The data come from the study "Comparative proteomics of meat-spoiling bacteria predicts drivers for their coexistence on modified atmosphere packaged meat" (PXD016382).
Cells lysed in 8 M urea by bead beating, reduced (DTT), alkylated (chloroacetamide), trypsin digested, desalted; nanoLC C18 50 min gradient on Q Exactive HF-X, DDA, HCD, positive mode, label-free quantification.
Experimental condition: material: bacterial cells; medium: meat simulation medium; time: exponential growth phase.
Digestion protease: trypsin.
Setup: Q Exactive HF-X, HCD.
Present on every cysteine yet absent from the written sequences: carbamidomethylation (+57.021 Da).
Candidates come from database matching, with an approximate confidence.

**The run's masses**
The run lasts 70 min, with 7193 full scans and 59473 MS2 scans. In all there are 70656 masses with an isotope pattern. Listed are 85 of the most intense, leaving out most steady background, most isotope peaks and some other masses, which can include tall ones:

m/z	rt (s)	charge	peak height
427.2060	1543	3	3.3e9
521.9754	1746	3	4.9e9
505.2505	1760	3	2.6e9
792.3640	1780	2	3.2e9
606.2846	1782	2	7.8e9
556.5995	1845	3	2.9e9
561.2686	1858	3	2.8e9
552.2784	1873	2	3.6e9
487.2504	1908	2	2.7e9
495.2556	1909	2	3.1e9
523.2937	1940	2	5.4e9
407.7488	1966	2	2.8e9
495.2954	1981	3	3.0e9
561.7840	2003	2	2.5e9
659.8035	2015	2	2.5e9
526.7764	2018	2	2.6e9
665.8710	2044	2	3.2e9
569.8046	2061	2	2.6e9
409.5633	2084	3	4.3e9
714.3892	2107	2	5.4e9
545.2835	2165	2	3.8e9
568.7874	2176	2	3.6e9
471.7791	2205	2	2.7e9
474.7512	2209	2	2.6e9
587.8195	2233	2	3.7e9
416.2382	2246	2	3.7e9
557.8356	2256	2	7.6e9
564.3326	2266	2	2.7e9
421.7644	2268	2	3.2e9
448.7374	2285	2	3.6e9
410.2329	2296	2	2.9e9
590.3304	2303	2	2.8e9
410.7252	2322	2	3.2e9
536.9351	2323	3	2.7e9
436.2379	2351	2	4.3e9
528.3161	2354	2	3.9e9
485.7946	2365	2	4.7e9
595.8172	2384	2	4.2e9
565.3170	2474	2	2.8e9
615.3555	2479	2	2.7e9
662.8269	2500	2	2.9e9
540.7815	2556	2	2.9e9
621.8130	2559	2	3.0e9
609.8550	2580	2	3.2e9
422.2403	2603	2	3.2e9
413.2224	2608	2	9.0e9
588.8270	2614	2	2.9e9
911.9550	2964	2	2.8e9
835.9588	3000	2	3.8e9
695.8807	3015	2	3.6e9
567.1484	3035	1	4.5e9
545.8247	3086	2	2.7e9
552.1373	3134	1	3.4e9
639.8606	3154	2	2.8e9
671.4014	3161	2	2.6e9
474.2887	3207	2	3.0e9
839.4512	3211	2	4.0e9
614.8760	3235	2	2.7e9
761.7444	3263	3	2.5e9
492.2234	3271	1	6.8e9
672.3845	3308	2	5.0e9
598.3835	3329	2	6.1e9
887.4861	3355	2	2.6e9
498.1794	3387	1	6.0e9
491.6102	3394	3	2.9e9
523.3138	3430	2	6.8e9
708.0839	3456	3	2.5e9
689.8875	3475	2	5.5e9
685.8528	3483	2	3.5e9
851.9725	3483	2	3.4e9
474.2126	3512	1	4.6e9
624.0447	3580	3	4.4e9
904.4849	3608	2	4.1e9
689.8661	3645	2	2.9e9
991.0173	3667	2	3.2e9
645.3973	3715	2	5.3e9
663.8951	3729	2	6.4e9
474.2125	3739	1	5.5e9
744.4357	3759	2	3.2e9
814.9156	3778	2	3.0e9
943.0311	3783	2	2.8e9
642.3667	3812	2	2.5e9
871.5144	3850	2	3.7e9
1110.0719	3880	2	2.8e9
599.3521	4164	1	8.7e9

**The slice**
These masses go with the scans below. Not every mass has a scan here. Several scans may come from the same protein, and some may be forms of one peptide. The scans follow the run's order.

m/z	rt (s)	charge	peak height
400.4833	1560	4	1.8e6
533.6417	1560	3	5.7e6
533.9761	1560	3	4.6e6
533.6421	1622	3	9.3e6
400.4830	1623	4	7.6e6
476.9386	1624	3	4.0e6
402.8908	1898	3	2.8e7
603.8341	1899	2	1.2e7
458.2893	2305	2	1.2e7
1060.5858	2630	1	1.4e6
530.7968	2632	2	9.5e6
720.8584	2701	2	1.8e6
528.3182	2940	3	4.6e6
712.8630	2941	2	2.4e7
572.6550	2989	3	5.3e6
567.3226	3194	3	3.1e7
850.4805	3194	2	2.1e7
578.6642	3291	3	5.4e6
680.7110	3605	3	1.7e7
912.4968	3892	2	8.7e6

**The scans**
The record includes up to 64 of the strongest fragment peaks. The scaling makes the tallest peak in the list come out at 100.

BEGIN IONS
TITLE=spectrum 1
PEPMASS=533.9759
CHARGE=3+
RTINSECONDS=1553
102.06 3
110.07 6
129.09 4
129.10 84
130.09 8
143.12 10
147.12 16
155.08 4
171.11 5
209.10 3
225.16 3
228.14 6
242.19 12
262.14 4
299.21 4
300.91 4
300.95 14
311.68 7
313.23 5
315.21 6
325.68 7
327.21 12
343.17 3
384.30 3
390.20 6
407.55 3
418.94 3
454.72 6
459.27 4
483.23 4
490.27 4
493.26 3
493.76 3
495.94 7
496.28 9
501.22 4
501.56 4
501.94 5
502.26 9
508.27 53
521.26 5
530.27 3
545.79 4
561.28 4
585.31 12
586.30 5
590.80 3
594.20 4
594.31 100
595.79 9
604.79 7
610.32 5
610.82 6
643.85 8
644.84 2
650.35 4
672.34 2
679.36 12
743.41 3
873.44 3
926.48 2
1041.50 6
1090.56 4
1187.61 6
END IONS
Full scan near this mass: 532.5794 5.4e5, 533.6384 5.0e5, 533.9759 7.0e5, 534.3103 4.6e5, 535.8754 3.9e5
Interpreted peaks:
- y11 2+, 594.31
- y1-H2O, 129.10
- y9-H2O 2+, 508.27
- y1, 147.12
- y13 2+, 679.36
- b2, 242.19
- y11-H2O 2+, 585.31
- int AV-CO, 143.12
- y14 3+ isotope, 496.28
- y12 2+, 643.85
- y1-NH3, 130.09
- y14 3+, 495.94
- y11, 1187.61
- int AV, 171.11
- b3, 313.23
- int PG, 155.08
- y10 2+, 545.79
- int KAV, 299.21
- y5, 561.28
- y10, 1090.56
- y2, 262.14
- y14 2+, 743.41
- b2-NH3, 225.16
Candidate sequences:
* LKAVPGTNTRPTTDK selected as M+1: 0.70
* IKAVPGTNTRPTTDK selected as M+1: 0.30
From: 16S rRNA (Guanine(966)-N(2))-methyltransferase RsmD (rsmD, A0A2R8A0U7)

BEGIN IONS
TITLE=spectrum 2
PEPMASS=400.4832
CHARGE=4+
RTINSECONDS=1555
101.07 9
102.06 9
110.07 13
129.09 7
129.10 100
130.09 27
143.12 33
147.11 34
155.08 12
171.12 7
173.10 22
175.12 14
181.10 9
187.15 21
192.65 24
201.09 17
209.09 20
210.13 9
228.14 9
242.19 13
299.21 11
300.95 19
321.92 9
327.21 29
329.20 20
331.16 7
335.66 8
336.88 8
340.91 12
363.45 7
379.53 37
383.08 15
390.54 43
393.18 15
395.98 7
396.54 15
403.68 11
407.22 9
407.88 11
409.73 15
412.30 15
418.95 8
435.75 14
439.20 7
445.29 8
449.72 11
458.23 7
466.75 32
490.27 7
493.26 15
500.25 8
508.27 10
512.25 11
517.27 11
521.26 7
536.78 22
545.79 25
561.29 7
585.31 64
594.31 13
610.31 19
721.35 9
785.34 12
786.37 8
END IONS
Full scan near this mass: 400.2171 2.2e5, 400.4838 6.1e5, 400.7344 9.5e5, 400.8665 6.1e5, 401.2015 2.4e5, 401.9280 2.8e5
Interpreted peaks:
- y1-H2O, 129.10
- y11-H2O 2+, 585.31
- y1, 147.11
- y8 2+, 466.75
- y1-NH3, 130.09
- y10 2+, 545.79
- y3-H2O 2+, 173.10
- y10-H2O 2+, 536.78
- y11 3+, 396.54
- y7 2+, 409.73
- b4, 412.30
- b2, 242.19
- y11 2+, 594.31
- int KAV, 299.21
- y9 2+, 517.27
- y9-H2O 2+, 508.27
- y5, 561.29
- y8-NH3 2+, 458.23
- prec-H2O 4+, 395.98
Candidate sequences:
* LKAVPGTNTRPTTDK: 0.85
* IKAVPGTNTRPTTDK: 0.15
From: 16S rRNA (Guanine(966)-N(2))-methyltransferase RsmD (rsmD, A0A2R8A0U7)

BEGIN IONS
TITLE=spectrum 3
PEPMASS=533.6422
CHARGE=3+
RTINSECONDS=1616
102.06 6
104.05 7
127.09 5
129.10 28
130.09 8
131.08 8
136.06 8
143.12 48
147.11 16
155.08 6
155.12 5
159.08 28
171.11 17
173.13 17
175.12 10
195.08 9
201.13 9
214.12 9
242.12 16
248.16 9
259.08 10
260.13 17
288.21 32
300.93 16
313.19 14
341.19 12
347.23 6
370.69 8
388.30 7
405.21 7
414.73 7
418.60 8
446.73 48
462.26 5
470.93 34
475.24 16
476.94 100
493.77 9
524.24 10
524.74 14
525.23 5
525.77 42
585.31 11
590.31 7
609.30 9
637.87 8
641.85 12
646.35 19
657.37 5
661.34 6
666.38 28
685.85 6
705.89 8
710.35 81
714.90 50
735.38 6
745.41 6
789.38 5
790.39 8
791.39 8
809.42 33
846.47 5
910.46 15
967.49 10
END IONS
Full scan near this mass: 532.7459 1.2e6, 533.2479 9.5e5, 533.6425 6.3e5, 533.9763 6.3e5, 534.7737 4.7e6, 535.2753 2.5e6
Interpreted peaks:
- y13 3+, 476.94
- y13 2+, 714.90
- a2, 143.12
- y1-H2O, 129.10
- y12 2+, 666.38
- b2, 171.11
- y1, 147.11
- y1-NH3, 130.09
- y13-H2O 2+, 705.89
- y11 2+, 637.87
- y3, 388.30
- y12-H2O 2+, 657.37
Candidate sequences:
* AVPGTNTRPTTDKIK: 0.90
From: 16S rRNA (Guanine(966)-N(2))-methyltransferase RsmD (rsmD, A0A2R8A0U7)

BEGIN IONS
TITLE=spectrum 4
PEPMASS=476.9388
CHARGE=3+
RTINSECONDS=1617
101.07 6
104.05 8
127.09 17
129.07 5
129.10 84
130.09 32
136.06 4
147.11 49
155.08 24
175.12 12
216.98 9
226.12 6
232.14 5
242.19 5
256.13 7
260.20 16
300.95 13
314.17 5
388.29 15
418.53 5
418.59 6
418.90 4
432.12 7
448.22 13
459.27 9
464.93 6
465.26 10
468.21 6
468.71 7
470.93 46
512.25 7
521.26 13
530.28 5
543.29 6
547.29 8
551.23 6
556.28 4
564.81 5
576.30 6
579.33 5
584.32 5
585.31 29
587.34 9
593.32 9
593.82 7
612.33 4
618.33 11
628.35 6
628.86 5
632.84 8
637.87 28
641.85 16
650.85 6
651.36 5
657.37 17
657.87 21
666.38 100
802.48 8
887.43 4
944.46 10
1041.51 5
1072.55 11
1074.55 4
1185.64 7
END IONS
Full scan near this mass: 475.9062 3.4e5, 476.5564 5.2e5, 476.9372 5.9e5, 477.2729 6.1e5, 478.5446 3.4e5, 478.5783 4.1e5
Relative to scan 3, this peptide measures about 170.11 Da lighter. The two peak together, so the shorter may have broken off the longer in the ion source. Recurring here: scan 3's y1, y3, y11 2+ and y12 2+.
Interpreted peaks:
- y12 2+, 666.38
- y1-H2O, 129.10
- y1, 147.11
- prec-H2O 3+, 470.93
- y1-NH3, 130.09
- b11 2+, 585.31
- y11 2+, 637.87
- b2, 155.08
- y12-H2O 2+ isotope, 657.87
- y12-H2O 2+, 657.37
- a2, 127.09
- b12 2+, 641.85
- y2, 260.20
- y3, 388.29
- b10 2+, 521.26
- y10 2+, 587.34
- b12-H2O 2+, 632.84
- y7, 802.48
- b10-H2O 2+, 512.25
- b3, 256.13
- b11-H2O 2+, 576.30
- int PTTDK, 543.29
- y11-H2O 2+, 628.86
- y2-H2O, 242.19
- b6 2+, 314.17
- b10, 1041.51
Candidate sequences:
* PGTNTRPTTDKIK: 0.99
From: 16S rRNA (Guanine(966)-N(2))-methyltransferase RsmD (rsmD, A0A2R8A0U7)

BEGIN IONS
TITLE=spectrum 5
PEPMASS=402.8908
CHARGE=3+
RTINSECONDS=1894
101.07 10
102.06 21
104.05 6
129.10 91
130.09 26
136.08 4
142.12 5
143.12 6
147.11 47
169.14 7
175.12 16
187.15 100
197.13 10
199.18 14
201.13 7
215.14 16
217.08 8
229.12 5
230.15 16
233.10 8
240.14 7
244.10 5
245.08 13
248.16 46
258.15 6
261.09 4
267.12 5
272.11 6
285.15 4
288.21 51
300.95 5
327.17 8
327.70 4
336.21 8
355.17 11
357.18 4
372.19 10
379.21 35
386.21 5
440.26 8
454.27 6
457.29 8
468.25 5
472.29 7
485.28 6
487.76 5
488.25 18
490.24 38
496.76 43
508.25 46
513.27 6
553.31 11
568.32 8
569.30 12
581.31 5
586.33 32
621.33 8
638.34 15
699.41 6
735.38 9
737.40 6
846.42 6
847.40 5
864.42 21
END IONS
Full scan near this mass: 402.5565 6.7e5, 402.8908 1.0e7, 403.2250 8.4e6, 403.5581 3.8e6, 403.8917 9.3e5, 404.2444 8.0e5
Interpreted peaks:
- a2, 187.15
- y1-H2O, 129.10
- y1, 147.11
- y4, 508.25
- y2, 248.16
- y8 2+, 496.76
- y4-H2O, 490.24
- y3, 379.21
- b5, 586.33
- y1-NH3, 130.09
- y7, 864.42
- immonium E, 102.06
- y8-NH3 2+, 488.25
- b2, 215.14
- y2-H2O, 230.15
- b5-NH3, 569.30
- y9 2+, 553.31
- int KEN, 372.19
- b2-H2O, 197.13
- y6, 735.38
- int MT, 233.10
- y5, 621.33
- b5-H2O, 568.32
- int KE-H2O, 240.14
- b4, 472.29
- y7-H2O, 846.42
- b4-H2O, 454.27
- immonium M, 104.05
- int IKEN, 485.28
- int KE, 258.15
- b6, 699.41
- y8-H2O 2+, 487.76
- y7-NH3, 847.40
- int EN, 244.10
- b5-NH3 2+, 285.15
- int ENI, 357.18
- int EM, 261.09
Candidate sequences:
* TIKENIEMTK: 0.99
From: 16S rRNA (Guanine(966)-N(2))-methyltransferase RsmD (rsmD, A0A2R8A0U7)

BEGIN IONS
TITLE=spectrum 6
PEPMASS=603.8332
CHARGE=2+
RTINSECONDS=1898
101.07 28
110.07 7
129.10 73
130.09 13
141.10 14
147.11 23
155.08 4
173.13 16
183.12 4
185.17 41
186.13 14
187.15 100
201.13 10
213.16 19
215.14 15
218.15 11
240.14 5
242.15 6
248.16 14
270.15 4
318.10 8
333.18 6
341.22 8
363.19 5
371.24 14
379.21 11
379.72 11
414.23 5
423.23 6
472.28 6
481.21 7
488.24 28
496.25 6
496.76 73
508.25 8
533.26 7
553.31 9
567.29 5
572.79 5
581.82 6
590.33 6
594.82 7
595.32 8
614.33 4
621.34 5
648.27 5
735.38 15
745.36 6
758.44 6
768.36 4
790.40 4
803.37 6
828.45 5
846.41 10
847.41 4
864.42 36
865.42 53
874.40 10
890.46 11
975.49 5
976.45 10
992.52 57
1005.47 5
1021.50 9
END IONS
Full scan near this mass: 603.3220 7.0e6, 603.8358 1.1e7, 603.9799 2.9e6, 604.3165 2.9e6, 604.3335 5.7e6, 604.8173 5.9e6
Same neutral mass as scan 5, at another charge and at about the same time. Recurring here: scan 5's y2, y3, y4, y5, y6, y7, y8 2+ and y9 2+.
Interpreted peaks:
- a2, 187.15
- y1-H2O, 129.10
- y8 2+, 496.76
- y8, 992.52
- y7, 864.42
- y1, 147.11
- b2, 215.14
- y6, 735.38
- y2, 248.16
- y1-NH3, 130.09
- y3, 379.21
- y7-H2O, 846.41
- y9 2+, 553.31
- y4, 508.25
- prec-NH3 2+, 595.32
- prec-H2O 2+, 594.82
- b4, 472.28
- y8-NH3, 975.49
- y5, 621.34
- b7, 828.45
- y7-NH3, 847.41
Candidate sequences:
* TIKENIEMTK: 0.99
From: 16S rRNA (Guanine(966)-N(2))-methyltransferase RsmD (rsmD, A0A2R8A0U7)
Further peaks fit a co-eluting peptide: VIQPSNAYDAK, charge 2, m/z 603.32; its peaks: b2 213.16, y2 218.15, y3 333.18, b3 341.22, y4 496.25, y5 567.29, y7 768.36, y8 865.42

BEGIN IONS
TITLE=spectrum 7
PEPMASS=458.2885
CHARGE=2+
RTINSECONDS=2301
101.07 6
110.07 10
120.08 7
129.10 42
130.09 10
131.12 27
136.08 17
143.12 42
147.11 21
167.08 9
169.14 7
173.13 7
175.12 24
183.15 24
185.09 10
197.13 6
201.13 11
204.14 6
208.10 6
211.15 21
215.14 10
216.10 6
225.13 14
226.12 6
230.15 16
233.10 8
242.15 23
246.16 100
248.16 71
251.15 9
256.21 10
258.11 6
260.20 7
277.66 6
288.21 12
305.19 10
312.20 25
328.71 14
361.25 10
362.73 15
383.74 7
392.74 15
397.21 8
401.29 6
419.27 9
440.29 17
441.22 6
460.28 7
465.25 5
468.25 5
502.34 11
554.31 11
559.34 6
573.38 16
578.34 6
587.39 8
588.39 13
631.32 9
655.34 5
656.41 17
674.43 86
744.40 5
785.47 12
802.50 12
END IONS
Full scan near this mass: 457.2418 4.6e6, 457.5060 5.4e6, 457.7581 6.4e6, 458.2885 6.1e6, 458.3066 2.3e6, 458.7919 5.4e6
Interpreted peaks:
- y6, 674.43
- y1, 175.12
- b2, 242.15
- y6-H2O, 656.41
- y5, 573.38
- y7-H2O 2+, 392.74
- b2-NH3, 225.13
- y7-NH3, 785.47
- y2, 288.21
- y4, 502.34
- b4-NH3, 397.21
- immonium Q, 101.07
- y3, 401.29
Candidate sequences:
* IQTATLIR: 0.90
From: 16S rRNA (Guanine(966)-N(2))-methyltransferase RsmD (rsmD, A0A2R8A0U7)

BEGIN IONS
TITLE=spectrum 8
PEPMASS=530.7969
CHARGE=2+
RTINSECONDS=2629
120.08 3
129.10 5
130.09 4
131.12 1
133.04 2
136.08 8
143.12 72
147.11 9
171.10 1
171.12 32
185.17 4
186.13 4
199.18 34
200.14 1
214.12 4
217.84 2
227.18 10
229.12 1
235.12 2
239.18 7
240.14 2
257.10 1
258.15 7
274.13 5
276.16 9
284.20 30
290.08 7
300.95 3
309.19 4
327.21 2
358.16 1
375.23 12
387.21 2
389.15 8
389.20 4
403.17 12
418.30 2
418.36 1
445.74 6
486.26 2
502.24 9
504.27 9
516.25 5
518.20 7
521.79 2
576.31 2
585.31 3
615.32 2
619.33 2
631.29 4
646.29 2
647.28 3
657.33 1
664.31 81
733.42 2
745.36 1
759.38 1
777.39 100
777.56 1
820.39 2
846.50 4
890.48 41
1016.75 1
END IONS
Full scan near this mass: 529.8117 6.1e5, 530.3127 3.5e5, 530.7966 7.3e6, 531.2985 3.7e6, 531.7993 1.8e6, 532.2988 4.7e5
Interpreted peaks:
- y6, 777.39
- y5, 664.31
- a2, 143.12
- y7, 890.48
- int LI-CO, 199.18
- b2, 171.12
- b3, 284.20
- int ICE, 403.17
- y3, 375.23
- int LI, 227.18
- y2, 276.16
- y1, 147.11
- y4, 504.27
- int ICEV, 502.24
- int CEV, 389.15
- int CE, 290.08
- y2-H2O, 258.15
- int CEVE, 518.20
- y7 2+, 445.74
- int IC, 274.13
- y1-H2O, 129.10
- int IICE, 516.25
- y6 2+, 389.20
- y1-NH3, 130.09
- y5-NH3, 647.28
- int IIC, 387.21
- immonium C(cam), 133.04
- y5-H2O, 646.29
- y4-H2O, 486.26
- prec-H2O 2+, 521.79
- int EV, 229.12
- y6-H2O, 759.38
- int EVE, 358.16
Candidate sequences:
* GLIICEVEK: 0.99
From: 16S rRNA (Guanine(966)-N(2))-methyltransferase RsmD (rsmD, A0A2R8A0U7)

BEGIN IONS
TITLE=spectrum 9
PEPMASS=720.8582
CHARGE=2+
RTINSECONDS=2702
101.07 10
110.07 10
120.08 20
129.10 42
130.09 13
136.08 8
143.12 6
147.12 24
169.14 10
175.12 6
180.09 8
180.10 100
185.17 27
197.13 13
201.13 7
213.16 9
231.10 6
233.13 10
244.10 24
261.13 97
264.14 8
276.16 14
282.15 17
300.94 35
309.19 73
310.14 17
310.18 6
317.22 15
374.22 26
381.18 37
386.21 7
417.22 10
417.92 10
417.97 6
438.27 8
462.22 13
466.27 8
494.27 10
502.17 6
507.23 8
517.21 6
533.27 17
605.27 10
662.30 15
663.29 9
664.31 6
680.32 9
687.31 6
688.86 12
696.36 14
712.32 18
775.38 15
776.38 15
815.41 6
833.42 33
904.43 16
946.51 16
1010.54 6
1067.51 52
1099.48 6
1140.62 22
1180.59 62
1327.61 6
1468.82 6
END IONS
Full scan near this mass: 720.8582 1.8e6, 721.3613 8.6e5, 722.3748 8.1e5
Interpreted peaks:
- b2, 261.13
- y10, 1180.59
- y9, 1067.51
- b3, 374.22
- y5, 533.27
- y8, 904.43
- y7 isotope, 776.38
- y7, 775.38
- y6, 662.30
- y2, 276.16
- b2-CH4SO, 197.13
- y4, 462.22
- prec-CH4SO 2+, 688.86
- a2, 233.13
- immonium Y, 136.08
- int AGEK, 386.21
- y11, 1327.61
- y11 2+, 664.31
Candidate sequences:
* IM[Oxidation]IYEIEAGEKE: 0.99
From: 16S rRNA (Guanine(966)-N(2))-methyltransferase RsmD (rsmD, A0A2R8A0U7)

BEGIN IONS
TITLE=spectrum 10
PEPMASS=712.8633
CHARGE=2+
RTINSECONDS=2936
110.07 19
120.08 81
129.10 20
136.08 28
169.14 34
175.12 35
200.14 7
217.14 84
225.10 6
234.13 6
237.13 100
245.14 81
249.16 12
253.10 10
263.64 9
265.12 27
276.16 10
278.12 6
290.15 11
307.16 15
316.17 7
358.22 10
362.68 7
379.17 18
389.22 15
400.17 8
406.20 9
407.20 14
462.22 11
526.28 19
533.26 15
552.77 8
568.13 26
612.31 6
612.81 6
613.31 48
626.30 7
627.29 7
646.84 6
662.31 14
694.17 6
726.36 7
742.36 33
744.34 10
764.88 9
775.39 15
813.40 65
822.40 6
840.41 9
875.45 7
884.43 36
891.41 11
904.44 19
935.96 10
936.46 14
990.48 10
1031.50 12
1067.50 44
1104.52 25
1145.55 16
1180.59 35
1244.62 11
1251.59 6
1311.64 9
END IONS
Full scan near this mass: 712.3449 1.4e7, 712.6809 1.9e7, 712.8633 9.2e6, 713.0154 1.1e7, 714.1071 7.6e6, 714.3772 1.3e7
Compared with scan 9, the neutral mass is about 15.99 Da lighter. Shared peaks include that scan's y2, y4, y5, y6, y7, y8, y9 and y10. Moved by the same mass: scan 9's b2 to 245.14, b3 to 358.22, y11 to 1311.64.
Interpreted peaks:
- a2, 217.14
- b2, 245.14
- y9, 1067.50
- y10, 1180.59
- immonium Y, 136.08
- y8, 904.44
- y7, 775.39
- y5, 533.26
- y6, 662.31
- y4, 462.22
- y2, 276.16
- b3, 358.22
- int IYE, 406.20
- y11, 1311.64
Candidate sequences:
* IMIYEIEAGEKE: 0.99
From: 16S rRNA (Guanine(966)-N(2))-methyltransferase RsmD (rsmD, A0A2R8A0U7)
Further peaks fit a co-eluting peptide: TYNIDHFVNFAAESHVDR, charge 3, m/z 712.35; its peaks: y1 175.12, b2 265.12, y2 290.15, b3 379.17, y3 389.22, y4 526.28, y5 613.31, y6 742.36, b6 744.34, y7 813.40, y8 884.43, b7 891.41, b8 990.48, y9 1031.50, b9 1104.52, y10 1145.55, y11 1244.62

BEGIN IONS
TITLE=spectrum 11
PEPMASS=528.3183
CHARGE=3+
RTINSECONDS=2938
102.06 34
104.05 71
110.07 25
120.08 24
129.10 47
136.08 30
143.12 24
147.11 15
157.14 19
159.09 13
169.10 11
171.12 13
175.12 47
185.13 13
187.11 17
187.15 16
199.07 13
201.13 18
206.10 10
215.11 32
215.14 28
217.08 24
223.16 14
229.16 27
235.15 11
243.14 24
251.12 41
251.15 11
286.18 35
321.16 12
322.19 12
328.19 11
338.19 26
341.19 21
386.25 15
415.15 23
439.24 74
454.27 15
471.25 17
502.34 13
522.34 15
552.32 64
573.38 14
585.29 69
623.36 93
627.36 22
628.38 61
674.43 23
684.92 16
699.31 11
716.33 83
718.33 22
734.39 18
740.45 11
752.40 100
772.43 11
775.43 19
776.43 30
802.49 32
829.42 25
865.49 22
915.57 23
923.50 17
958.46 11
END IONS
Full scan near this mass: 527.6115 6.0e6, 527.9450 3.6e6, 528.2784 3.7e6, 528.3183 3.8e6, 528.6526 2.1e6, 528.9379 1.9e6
Relative to scan 7, the neutral mass is about 667.37 Da heavier. Recurring here: scan 7's y1, y4, y5 and y6.
Interpreted peaks:
- y11 2+, 628.38
- y1, 175.12
- b2, 215.11
- y7, 802.49
- y6, 674.43
- y8, 915.57
- a2, 187.11
- y12 2+, 684.92
- y9 2+, 522.34
- y5, 573.38
- y4, 502.34
- b3, 328.19
Candidate sequences:
* VDLPDKIQTATLIR: 0.99
From: 16S rRNA (Guanine(966)-N(2))-methyltransferase RsmD (rsmD, A0A2R8A0U7)

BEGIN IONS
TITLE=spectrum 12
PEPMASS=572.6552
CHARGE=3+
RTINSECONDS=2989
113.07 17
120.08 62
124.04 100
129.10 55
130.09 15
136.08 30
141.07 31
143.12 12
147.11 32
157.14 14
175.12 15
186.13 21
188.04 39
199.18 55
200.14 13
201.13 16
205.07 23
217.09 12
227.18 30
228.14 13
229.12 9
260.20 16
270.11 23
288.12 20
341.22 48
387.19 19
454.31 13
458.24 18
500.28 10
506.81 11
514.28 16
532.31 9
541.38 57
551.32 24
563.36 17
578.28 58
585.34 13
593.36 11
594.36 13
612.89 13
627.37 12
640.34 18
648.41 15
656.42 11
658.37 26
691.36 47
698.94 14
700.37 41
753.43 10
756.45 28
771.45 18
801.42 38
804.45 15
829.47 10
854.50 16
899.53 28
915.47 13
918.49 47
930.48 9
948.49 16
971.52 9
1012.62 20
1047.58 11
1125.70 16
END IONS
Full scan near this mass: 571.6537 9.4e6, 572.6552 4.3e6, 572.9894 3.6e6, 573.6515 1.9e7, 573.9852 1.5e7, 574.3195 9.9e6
Interpreted peaks:
- y5, 541.38
- y1-H2O, 129.10
- y1, 147.11
- b2-CH4SO, 141.07
- y8, 899.53
- y14 2+, 756.45
- prec-CH4SO 3+, 551.32
- int DTA-H2O, 270.11
- b2, 205.07
- y9, 1012.62
- int DTA, 288.12
- int DTAV, 387.19
- b7-CH4SO, 640.34
- y10 2+, 563.36
- y2, 260.20
- y10, 1125.70
- y1-NH3, 130.09
- y12 2+, 648.41
- y13 2+, 698.94
- y11 2+, 612.89
- y6, 656.42
- y9 2+, 506.81
- b8-CH4SO, 753.43
Candidate sequences:
* GM[Oxidation]DTAVLIDKDPLALK: 0.99
From: 16S rRNA (Guanine(966)-N(2))-methyltransferase RsmD (rsmD, A0A2R8A0U7)

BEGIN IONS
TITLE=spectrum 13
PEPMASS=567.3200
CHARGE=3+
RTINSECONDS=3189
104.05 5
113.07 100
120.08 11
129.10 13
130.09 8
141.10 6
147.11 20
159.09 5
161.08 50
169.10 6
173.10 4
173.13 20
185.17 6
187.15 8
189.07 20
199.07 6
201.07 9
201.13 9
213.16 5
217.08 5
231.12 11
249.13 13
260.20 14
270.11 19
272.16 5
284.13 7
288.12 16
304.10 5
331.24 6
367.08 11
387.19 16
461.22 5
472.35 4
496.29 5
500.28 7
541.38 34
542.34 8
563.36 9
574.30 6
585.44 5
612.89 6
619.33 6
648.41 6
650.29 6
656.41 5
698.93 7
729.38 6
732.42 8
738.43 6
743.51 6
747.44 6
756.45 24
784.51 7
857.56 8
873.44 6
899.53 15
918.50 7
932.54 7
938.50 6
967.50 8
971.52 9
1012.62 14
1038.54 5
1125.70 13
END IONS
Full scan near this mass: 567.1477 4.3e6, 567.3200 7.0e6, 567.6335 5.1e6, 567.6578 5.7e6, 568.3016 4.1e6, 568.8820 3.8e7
Against scan 12, this peptide measures about 16.01 Da lighter. Shared peaks include that scan's y8, y9, y10, y10 2+, y11 2+, y12 2+, y13 2+ and y14 2+.
Interpreted peaks:
- a2, 161.08
- y5, 541.38
- y14 2+, 756.45
- b2, 189.07
- y1, 147.11
- int DTA-H2O, 270.11
- int DTA, 288.12
- int DTAV, 387.19
- y8, 899.53
- y9, 1012.62
- y2, 260.20
- y10, 1125.70
- y1-H2O, 129.10
- y10 2+, 563.36
- y1-NH3, 130.09
- y13 2+, 698.93
- y7, 784.51
- y11 2+, 612.89
- y12 2+, 648.41
- y3, 331.24
- y14-H2O 2+, 747.44
- immonium M, 104.05
- int TAV, 272.16
- b3, 304.10
- y6, 656.41
Candidate sequences:
* GMDTAVLIDKDPLALK: 0.90
From: 16S rRNA (Guanine(966)-N(2))-methyltransferase RsmD (rsmD, A0A2R8A0U7)
Further peaks fit a co-eluting peptide: RIPEIEAEIADMADK, charge 3, m/z 567.63; its peaks: b4 496.29, y6 650.29, b6 738.43, b8 938.50

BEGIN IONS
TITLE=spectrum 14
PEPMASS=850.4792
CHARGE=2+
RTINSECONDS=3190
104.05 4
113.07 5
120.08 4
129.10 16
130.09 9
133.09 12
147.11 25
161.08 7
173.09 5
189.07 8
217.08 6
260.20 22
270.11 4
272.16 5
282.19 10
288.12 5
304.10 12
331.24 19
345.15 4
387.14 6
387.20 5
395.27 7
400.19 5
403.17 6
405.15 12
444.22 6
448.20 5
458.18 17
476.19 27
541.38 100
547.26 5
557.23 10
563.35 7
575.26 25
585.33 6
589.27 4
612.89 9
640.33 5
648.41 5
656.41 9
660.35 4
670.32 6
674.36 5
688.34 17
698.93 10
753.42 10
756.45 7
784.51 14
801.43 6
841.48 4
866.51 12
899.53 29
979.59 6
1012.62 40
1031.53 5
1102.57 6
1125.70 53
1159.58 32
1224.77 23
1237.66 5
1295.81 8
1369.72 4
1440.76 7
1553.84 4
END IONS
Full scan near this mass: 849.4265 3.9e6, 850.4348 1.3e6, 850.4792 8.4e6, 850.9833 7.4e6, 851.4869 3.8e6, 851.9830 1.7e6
Same neutral mass as scan 13, in a different charge state and at about the same time. The peaks in common include scan 13's y8, y9, y10, y10 2+, y11 2+, y12 2+, y13 2+ and y14 2+.
Interpreted peaks:
- y5, 541.38
- y10, 1125.70
- y9, 1012.62
- b11, 1159.58
- y8, 899.53
- b5, 476.19
- b6, 575.26
- y1, 147.11
- y11, 1224.77
- y2, 260.20
- y3, 331.24
- b5-H2O, 458.18
- b7, 688.34
- y1-H2O, 129.10
- y7, 784.51
- b3, 304.10
- b4, 405.15
- int PLA, 282.19
- y13 2+, 698.93
- y6, 656.41
- y11 2+, 612.89
- y1-NH3, 130.09
- y12, 1295.81
- b2, 189.07
- b14, 1440.76
- y14 2+, 756.45
- a2, 161.08
- y10 2+, 563.35
- int PLAL, 395.27
- int DT, 217.08
- b4-H2O, 387.14
- b8, 801.43
- int TAV, 272.16
- y12 2+, 648.41
- a5, 448.20
- int DTA, 288.12
- int TA, 173.09
- a6, 547.26
- prec-H2O 2+, 841.48
- int DTA-H2O, 270.11
- immonium M, 104.05
- a7, 660.35
- b15, 1553.84
- b13, 1369.72
Candidate sequences:
* GMDTAVLIDKDPLALK: 0.99
From: 16S rRNA (Guanine(966)-N(2))-methyltransferase RsmD (rsmD, A0A2R8A0U7)

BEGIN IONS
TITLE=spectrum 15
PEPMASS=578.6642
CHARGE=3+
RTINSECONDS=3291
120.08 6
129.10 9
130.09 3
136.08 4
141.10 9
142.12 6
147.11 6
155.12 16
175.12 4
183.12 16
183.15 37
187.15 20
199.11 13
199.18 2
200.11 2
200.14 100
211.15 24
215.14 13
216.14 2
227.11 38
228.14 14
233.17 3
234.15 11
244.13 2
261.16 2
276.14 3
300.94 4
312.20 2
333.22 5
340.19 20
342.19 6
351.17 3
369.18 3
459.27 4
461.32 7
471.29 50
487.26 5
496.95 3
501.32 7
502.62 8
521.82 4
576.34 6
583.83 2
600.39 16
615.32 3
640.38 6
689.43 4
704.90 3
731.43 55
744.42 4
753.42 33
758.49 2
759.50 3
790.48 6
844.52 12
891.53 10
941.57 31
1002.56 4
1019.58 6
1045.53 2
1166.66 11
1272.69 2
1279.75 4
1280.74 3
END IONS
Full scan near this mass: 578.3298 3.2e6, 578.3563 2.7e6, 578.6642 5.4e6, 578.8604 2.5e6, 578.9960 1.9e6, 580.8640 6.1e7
Interpreted peaks:
- a2, 200.14
- y13 2+, 753.42
- int IPE, 340.19
- b2, 228.14
- y2, 234.15
- y10, 1166.66
- y8, 891.53
- y1-H2O, 129.10
- y13 3+, 502.62
- y4, 461.32
- y5, 576.34
- y7, 790.48
- y1, 147.11
- immonium F, 120.08
- y9, 1019.58
- y11 2+, 640.38
- int PEIF, 487.26
- y3, 333.22
- y9-NH3, 1002.56
- y6, 689.43
- y13-H2O 2+, 744.42
- y11, 1279.75
- int PEIFQ, 615.32
- y1-NH3, 130.09
- y12 2+, 704.90
- y10 2+, 583.83
- y2-H2O, 216.14
Candidate sequences:
* NIPEIFQTTIDKVSK selected as M+1: 0.90
From: Stress response regulator gls24 homolog (CKN69_00100, A0A7Z8G6Y4)

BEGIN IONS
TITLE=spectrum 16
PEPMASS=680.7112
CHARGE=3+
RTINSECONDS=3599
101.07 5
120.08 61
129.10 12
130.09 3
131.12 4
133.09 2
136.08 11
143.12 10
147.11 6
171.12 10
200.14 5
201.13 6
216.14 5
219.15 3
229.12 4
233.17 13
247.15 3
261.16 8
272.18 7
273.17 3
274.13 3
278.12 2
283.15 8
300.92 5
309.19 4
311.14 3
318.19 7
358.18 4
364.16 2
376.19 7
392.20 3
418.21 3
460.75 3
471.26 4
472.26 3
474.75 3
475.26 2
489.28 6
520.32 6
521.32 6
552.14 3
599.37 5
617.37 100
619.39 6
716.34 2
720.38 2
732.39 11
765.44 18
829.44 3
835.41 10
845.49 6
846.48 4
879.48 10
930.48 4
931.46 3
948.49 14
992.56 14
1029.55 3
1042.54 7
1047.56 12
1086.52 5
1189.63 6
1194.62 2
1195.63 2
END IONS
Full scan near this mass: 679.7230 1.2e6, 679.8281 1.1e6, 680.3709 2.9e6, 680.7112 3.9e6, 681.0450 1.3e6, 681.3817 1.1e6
Interpreted peaks:
- y5, 617.37
- immonium F, 120.08
- y8, 992.56
- b8, 948.49
- int FL-CO, 233.17
- b9, 1047.56
- y1-H2O, 129.10
- immonium Y, 136.08
- b7, 835.41
- int FL, 261.16
- int FDL, 376.19
- y1, 147.11
- y4, 520.32
- int DL-CO, 201.13
- y7, 845.49
- b2, 216.14
- immonium Q, 101.07
- int PPYL, 471.26
- int DL, 229.12
- b8-H2O, 930.48
- y5 2+, 309.19
- int QQT, 358.18
- b8-NH3, 931.46
- b4, 472.26
- y1-NH3, 130.09
- b9-H2O, 1029.55
- b8 2+, 474.75
- int VF, 247.15
- b7 2+, 418.21
- int VF-CO, 219.15
- b6, 720.38
- b10 isotope, 1195.63
- b10, 1194.62
- int TFD, 364.16
Candidate sequences:
* SKQQTFDLVFLDPPYLK selected as M+1: 0.99
From: 16S rRNA (Guanine(966)-N(2))-methyltransferase RsmD (rsmD, A0A2R8A0U7)

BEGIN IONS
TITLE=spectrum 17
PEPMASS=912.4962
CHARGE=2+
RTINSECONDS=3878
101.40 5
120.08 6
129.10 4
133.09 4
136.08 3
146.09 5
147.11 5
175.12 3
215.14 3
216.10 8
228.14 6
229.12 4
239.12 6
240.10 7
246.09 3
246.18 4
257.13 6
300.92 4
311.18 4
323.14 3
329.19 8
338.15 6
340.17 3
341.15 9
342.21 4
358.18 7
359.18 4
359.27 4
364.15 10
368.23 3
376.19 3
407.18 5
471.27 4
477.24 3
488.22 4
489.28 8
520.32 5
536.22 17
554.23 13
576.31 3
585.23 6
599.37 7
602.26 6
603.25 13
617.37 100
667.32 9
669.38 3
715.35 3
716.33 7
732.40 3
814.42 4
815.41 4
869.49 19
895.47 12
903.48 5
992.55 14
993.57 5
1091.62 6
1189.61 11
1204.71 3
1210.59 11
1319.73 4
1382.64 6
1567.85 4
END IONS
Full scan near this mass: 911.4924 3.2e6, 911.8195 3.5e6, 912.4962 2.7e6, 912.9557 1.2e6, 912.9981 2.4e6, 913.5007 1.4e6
Interpreted peaks:
- y5, 617.37
- y8, 992.55
- b5-NH3, 603.25
- b10-H2O, 1189.61
- int TFD, 364.15
- b3-NH3, 341.15
- b2-NH3, 240.10
- b3, 358.18
- b6-NH3, 716.33
- y9, 1091.62
- b2-H2O, 239.12
- immonium F, 120.08
- b2, 257.13
- b5-H2O, 602.26
- y4, 520.32
- y1, 147.11
- prec-H2O 2+, 903.48
- int PPYL, 471.27
- b7-H2O, 814.42
- y11, 1319.73
- b4-NH3, 488.22
- b7-NH3, 815.41
- y1-H2O, 129.10
- y13, 1567.85
- int DL, 229.12
- immonium Y, 136.08
- int FDL, 376.19
- y10, 1204.71
- b6-H2O, 715.35
- y6, 732.40
- b3-H2O, 340.17
Candidate sequences:
* QQTFDLVFLDPPYLK: 0.99
From: 16S rRNA (Guanine(966)-N(2))-methyltransferase RsmD (rsmD, A0A2R8A0U7)

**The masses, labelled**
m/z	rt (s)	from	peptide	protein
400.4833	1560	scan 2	LKAVPGTNTRPTTDK	rsmD
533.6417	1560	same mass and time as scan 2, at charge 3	LKAVPGTNTRPTTDK	rsmD
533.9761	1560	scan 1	LKAVPGTNTRPTTDK selected as M+1 (I or L uncertain)	rsmD
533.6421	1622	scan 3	AVPGTNTRPTTDKIK	rsmD
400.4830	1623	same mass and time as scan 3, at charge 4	AVPGTNTRPTTDKIK	rsmD
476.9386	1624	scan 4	PGTNTRPTTDKIK	rsmD
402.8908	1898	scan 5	TIKENIEMTK	rsmD
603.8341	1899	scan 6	TIKENIEMTK	rsmD
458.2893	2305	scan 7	IQTATLIR	rsmD
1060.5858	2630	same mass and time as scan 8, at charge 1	GLIICEVEK	rsmD
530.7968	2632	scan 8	GLIICEVEK	rsmD
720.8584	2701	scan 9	IM[Oxidation]IYEIEAGEKE	rsmD
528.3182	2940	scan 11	VDLPDKIQTATLIR	rsmD
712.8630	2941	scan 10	IMIYEIEAGEKE	rsmD
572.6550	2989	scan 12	GM[Oxidation]DTAVLIDKDPLALK	rsmD
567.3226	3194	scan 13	GMDTAVLIDKDPLALK	rsmD
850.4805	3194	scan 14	GMDTAVLIDKDPLALK	rsmD
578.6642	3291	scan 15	NIPEIFQTTIDKVSK selected as M+1	Stress response regulator gls24 homolog (A0A7Z8G6Y4)
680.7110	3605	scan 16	SKQQTFDLVFLDPPYLK selected as M+1	rsmD
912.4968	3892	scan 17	QQTFDLVFLDPPYLK	rsmD

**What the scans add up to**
- Scans 1, 2, 3, 4, 5, 6, 7, 8, 9, 10, 11, 12, 13, 14, 16 and 17: 11 peptides of 16S rRNA (Guanine(966)-N(2))-methyltransferase RsmD (rsmD, A0A2R8A0U7). These scans cover residues 13-29, 63-88, 109-125, 145-153, 155-168 and 177-188 of its 188 residues.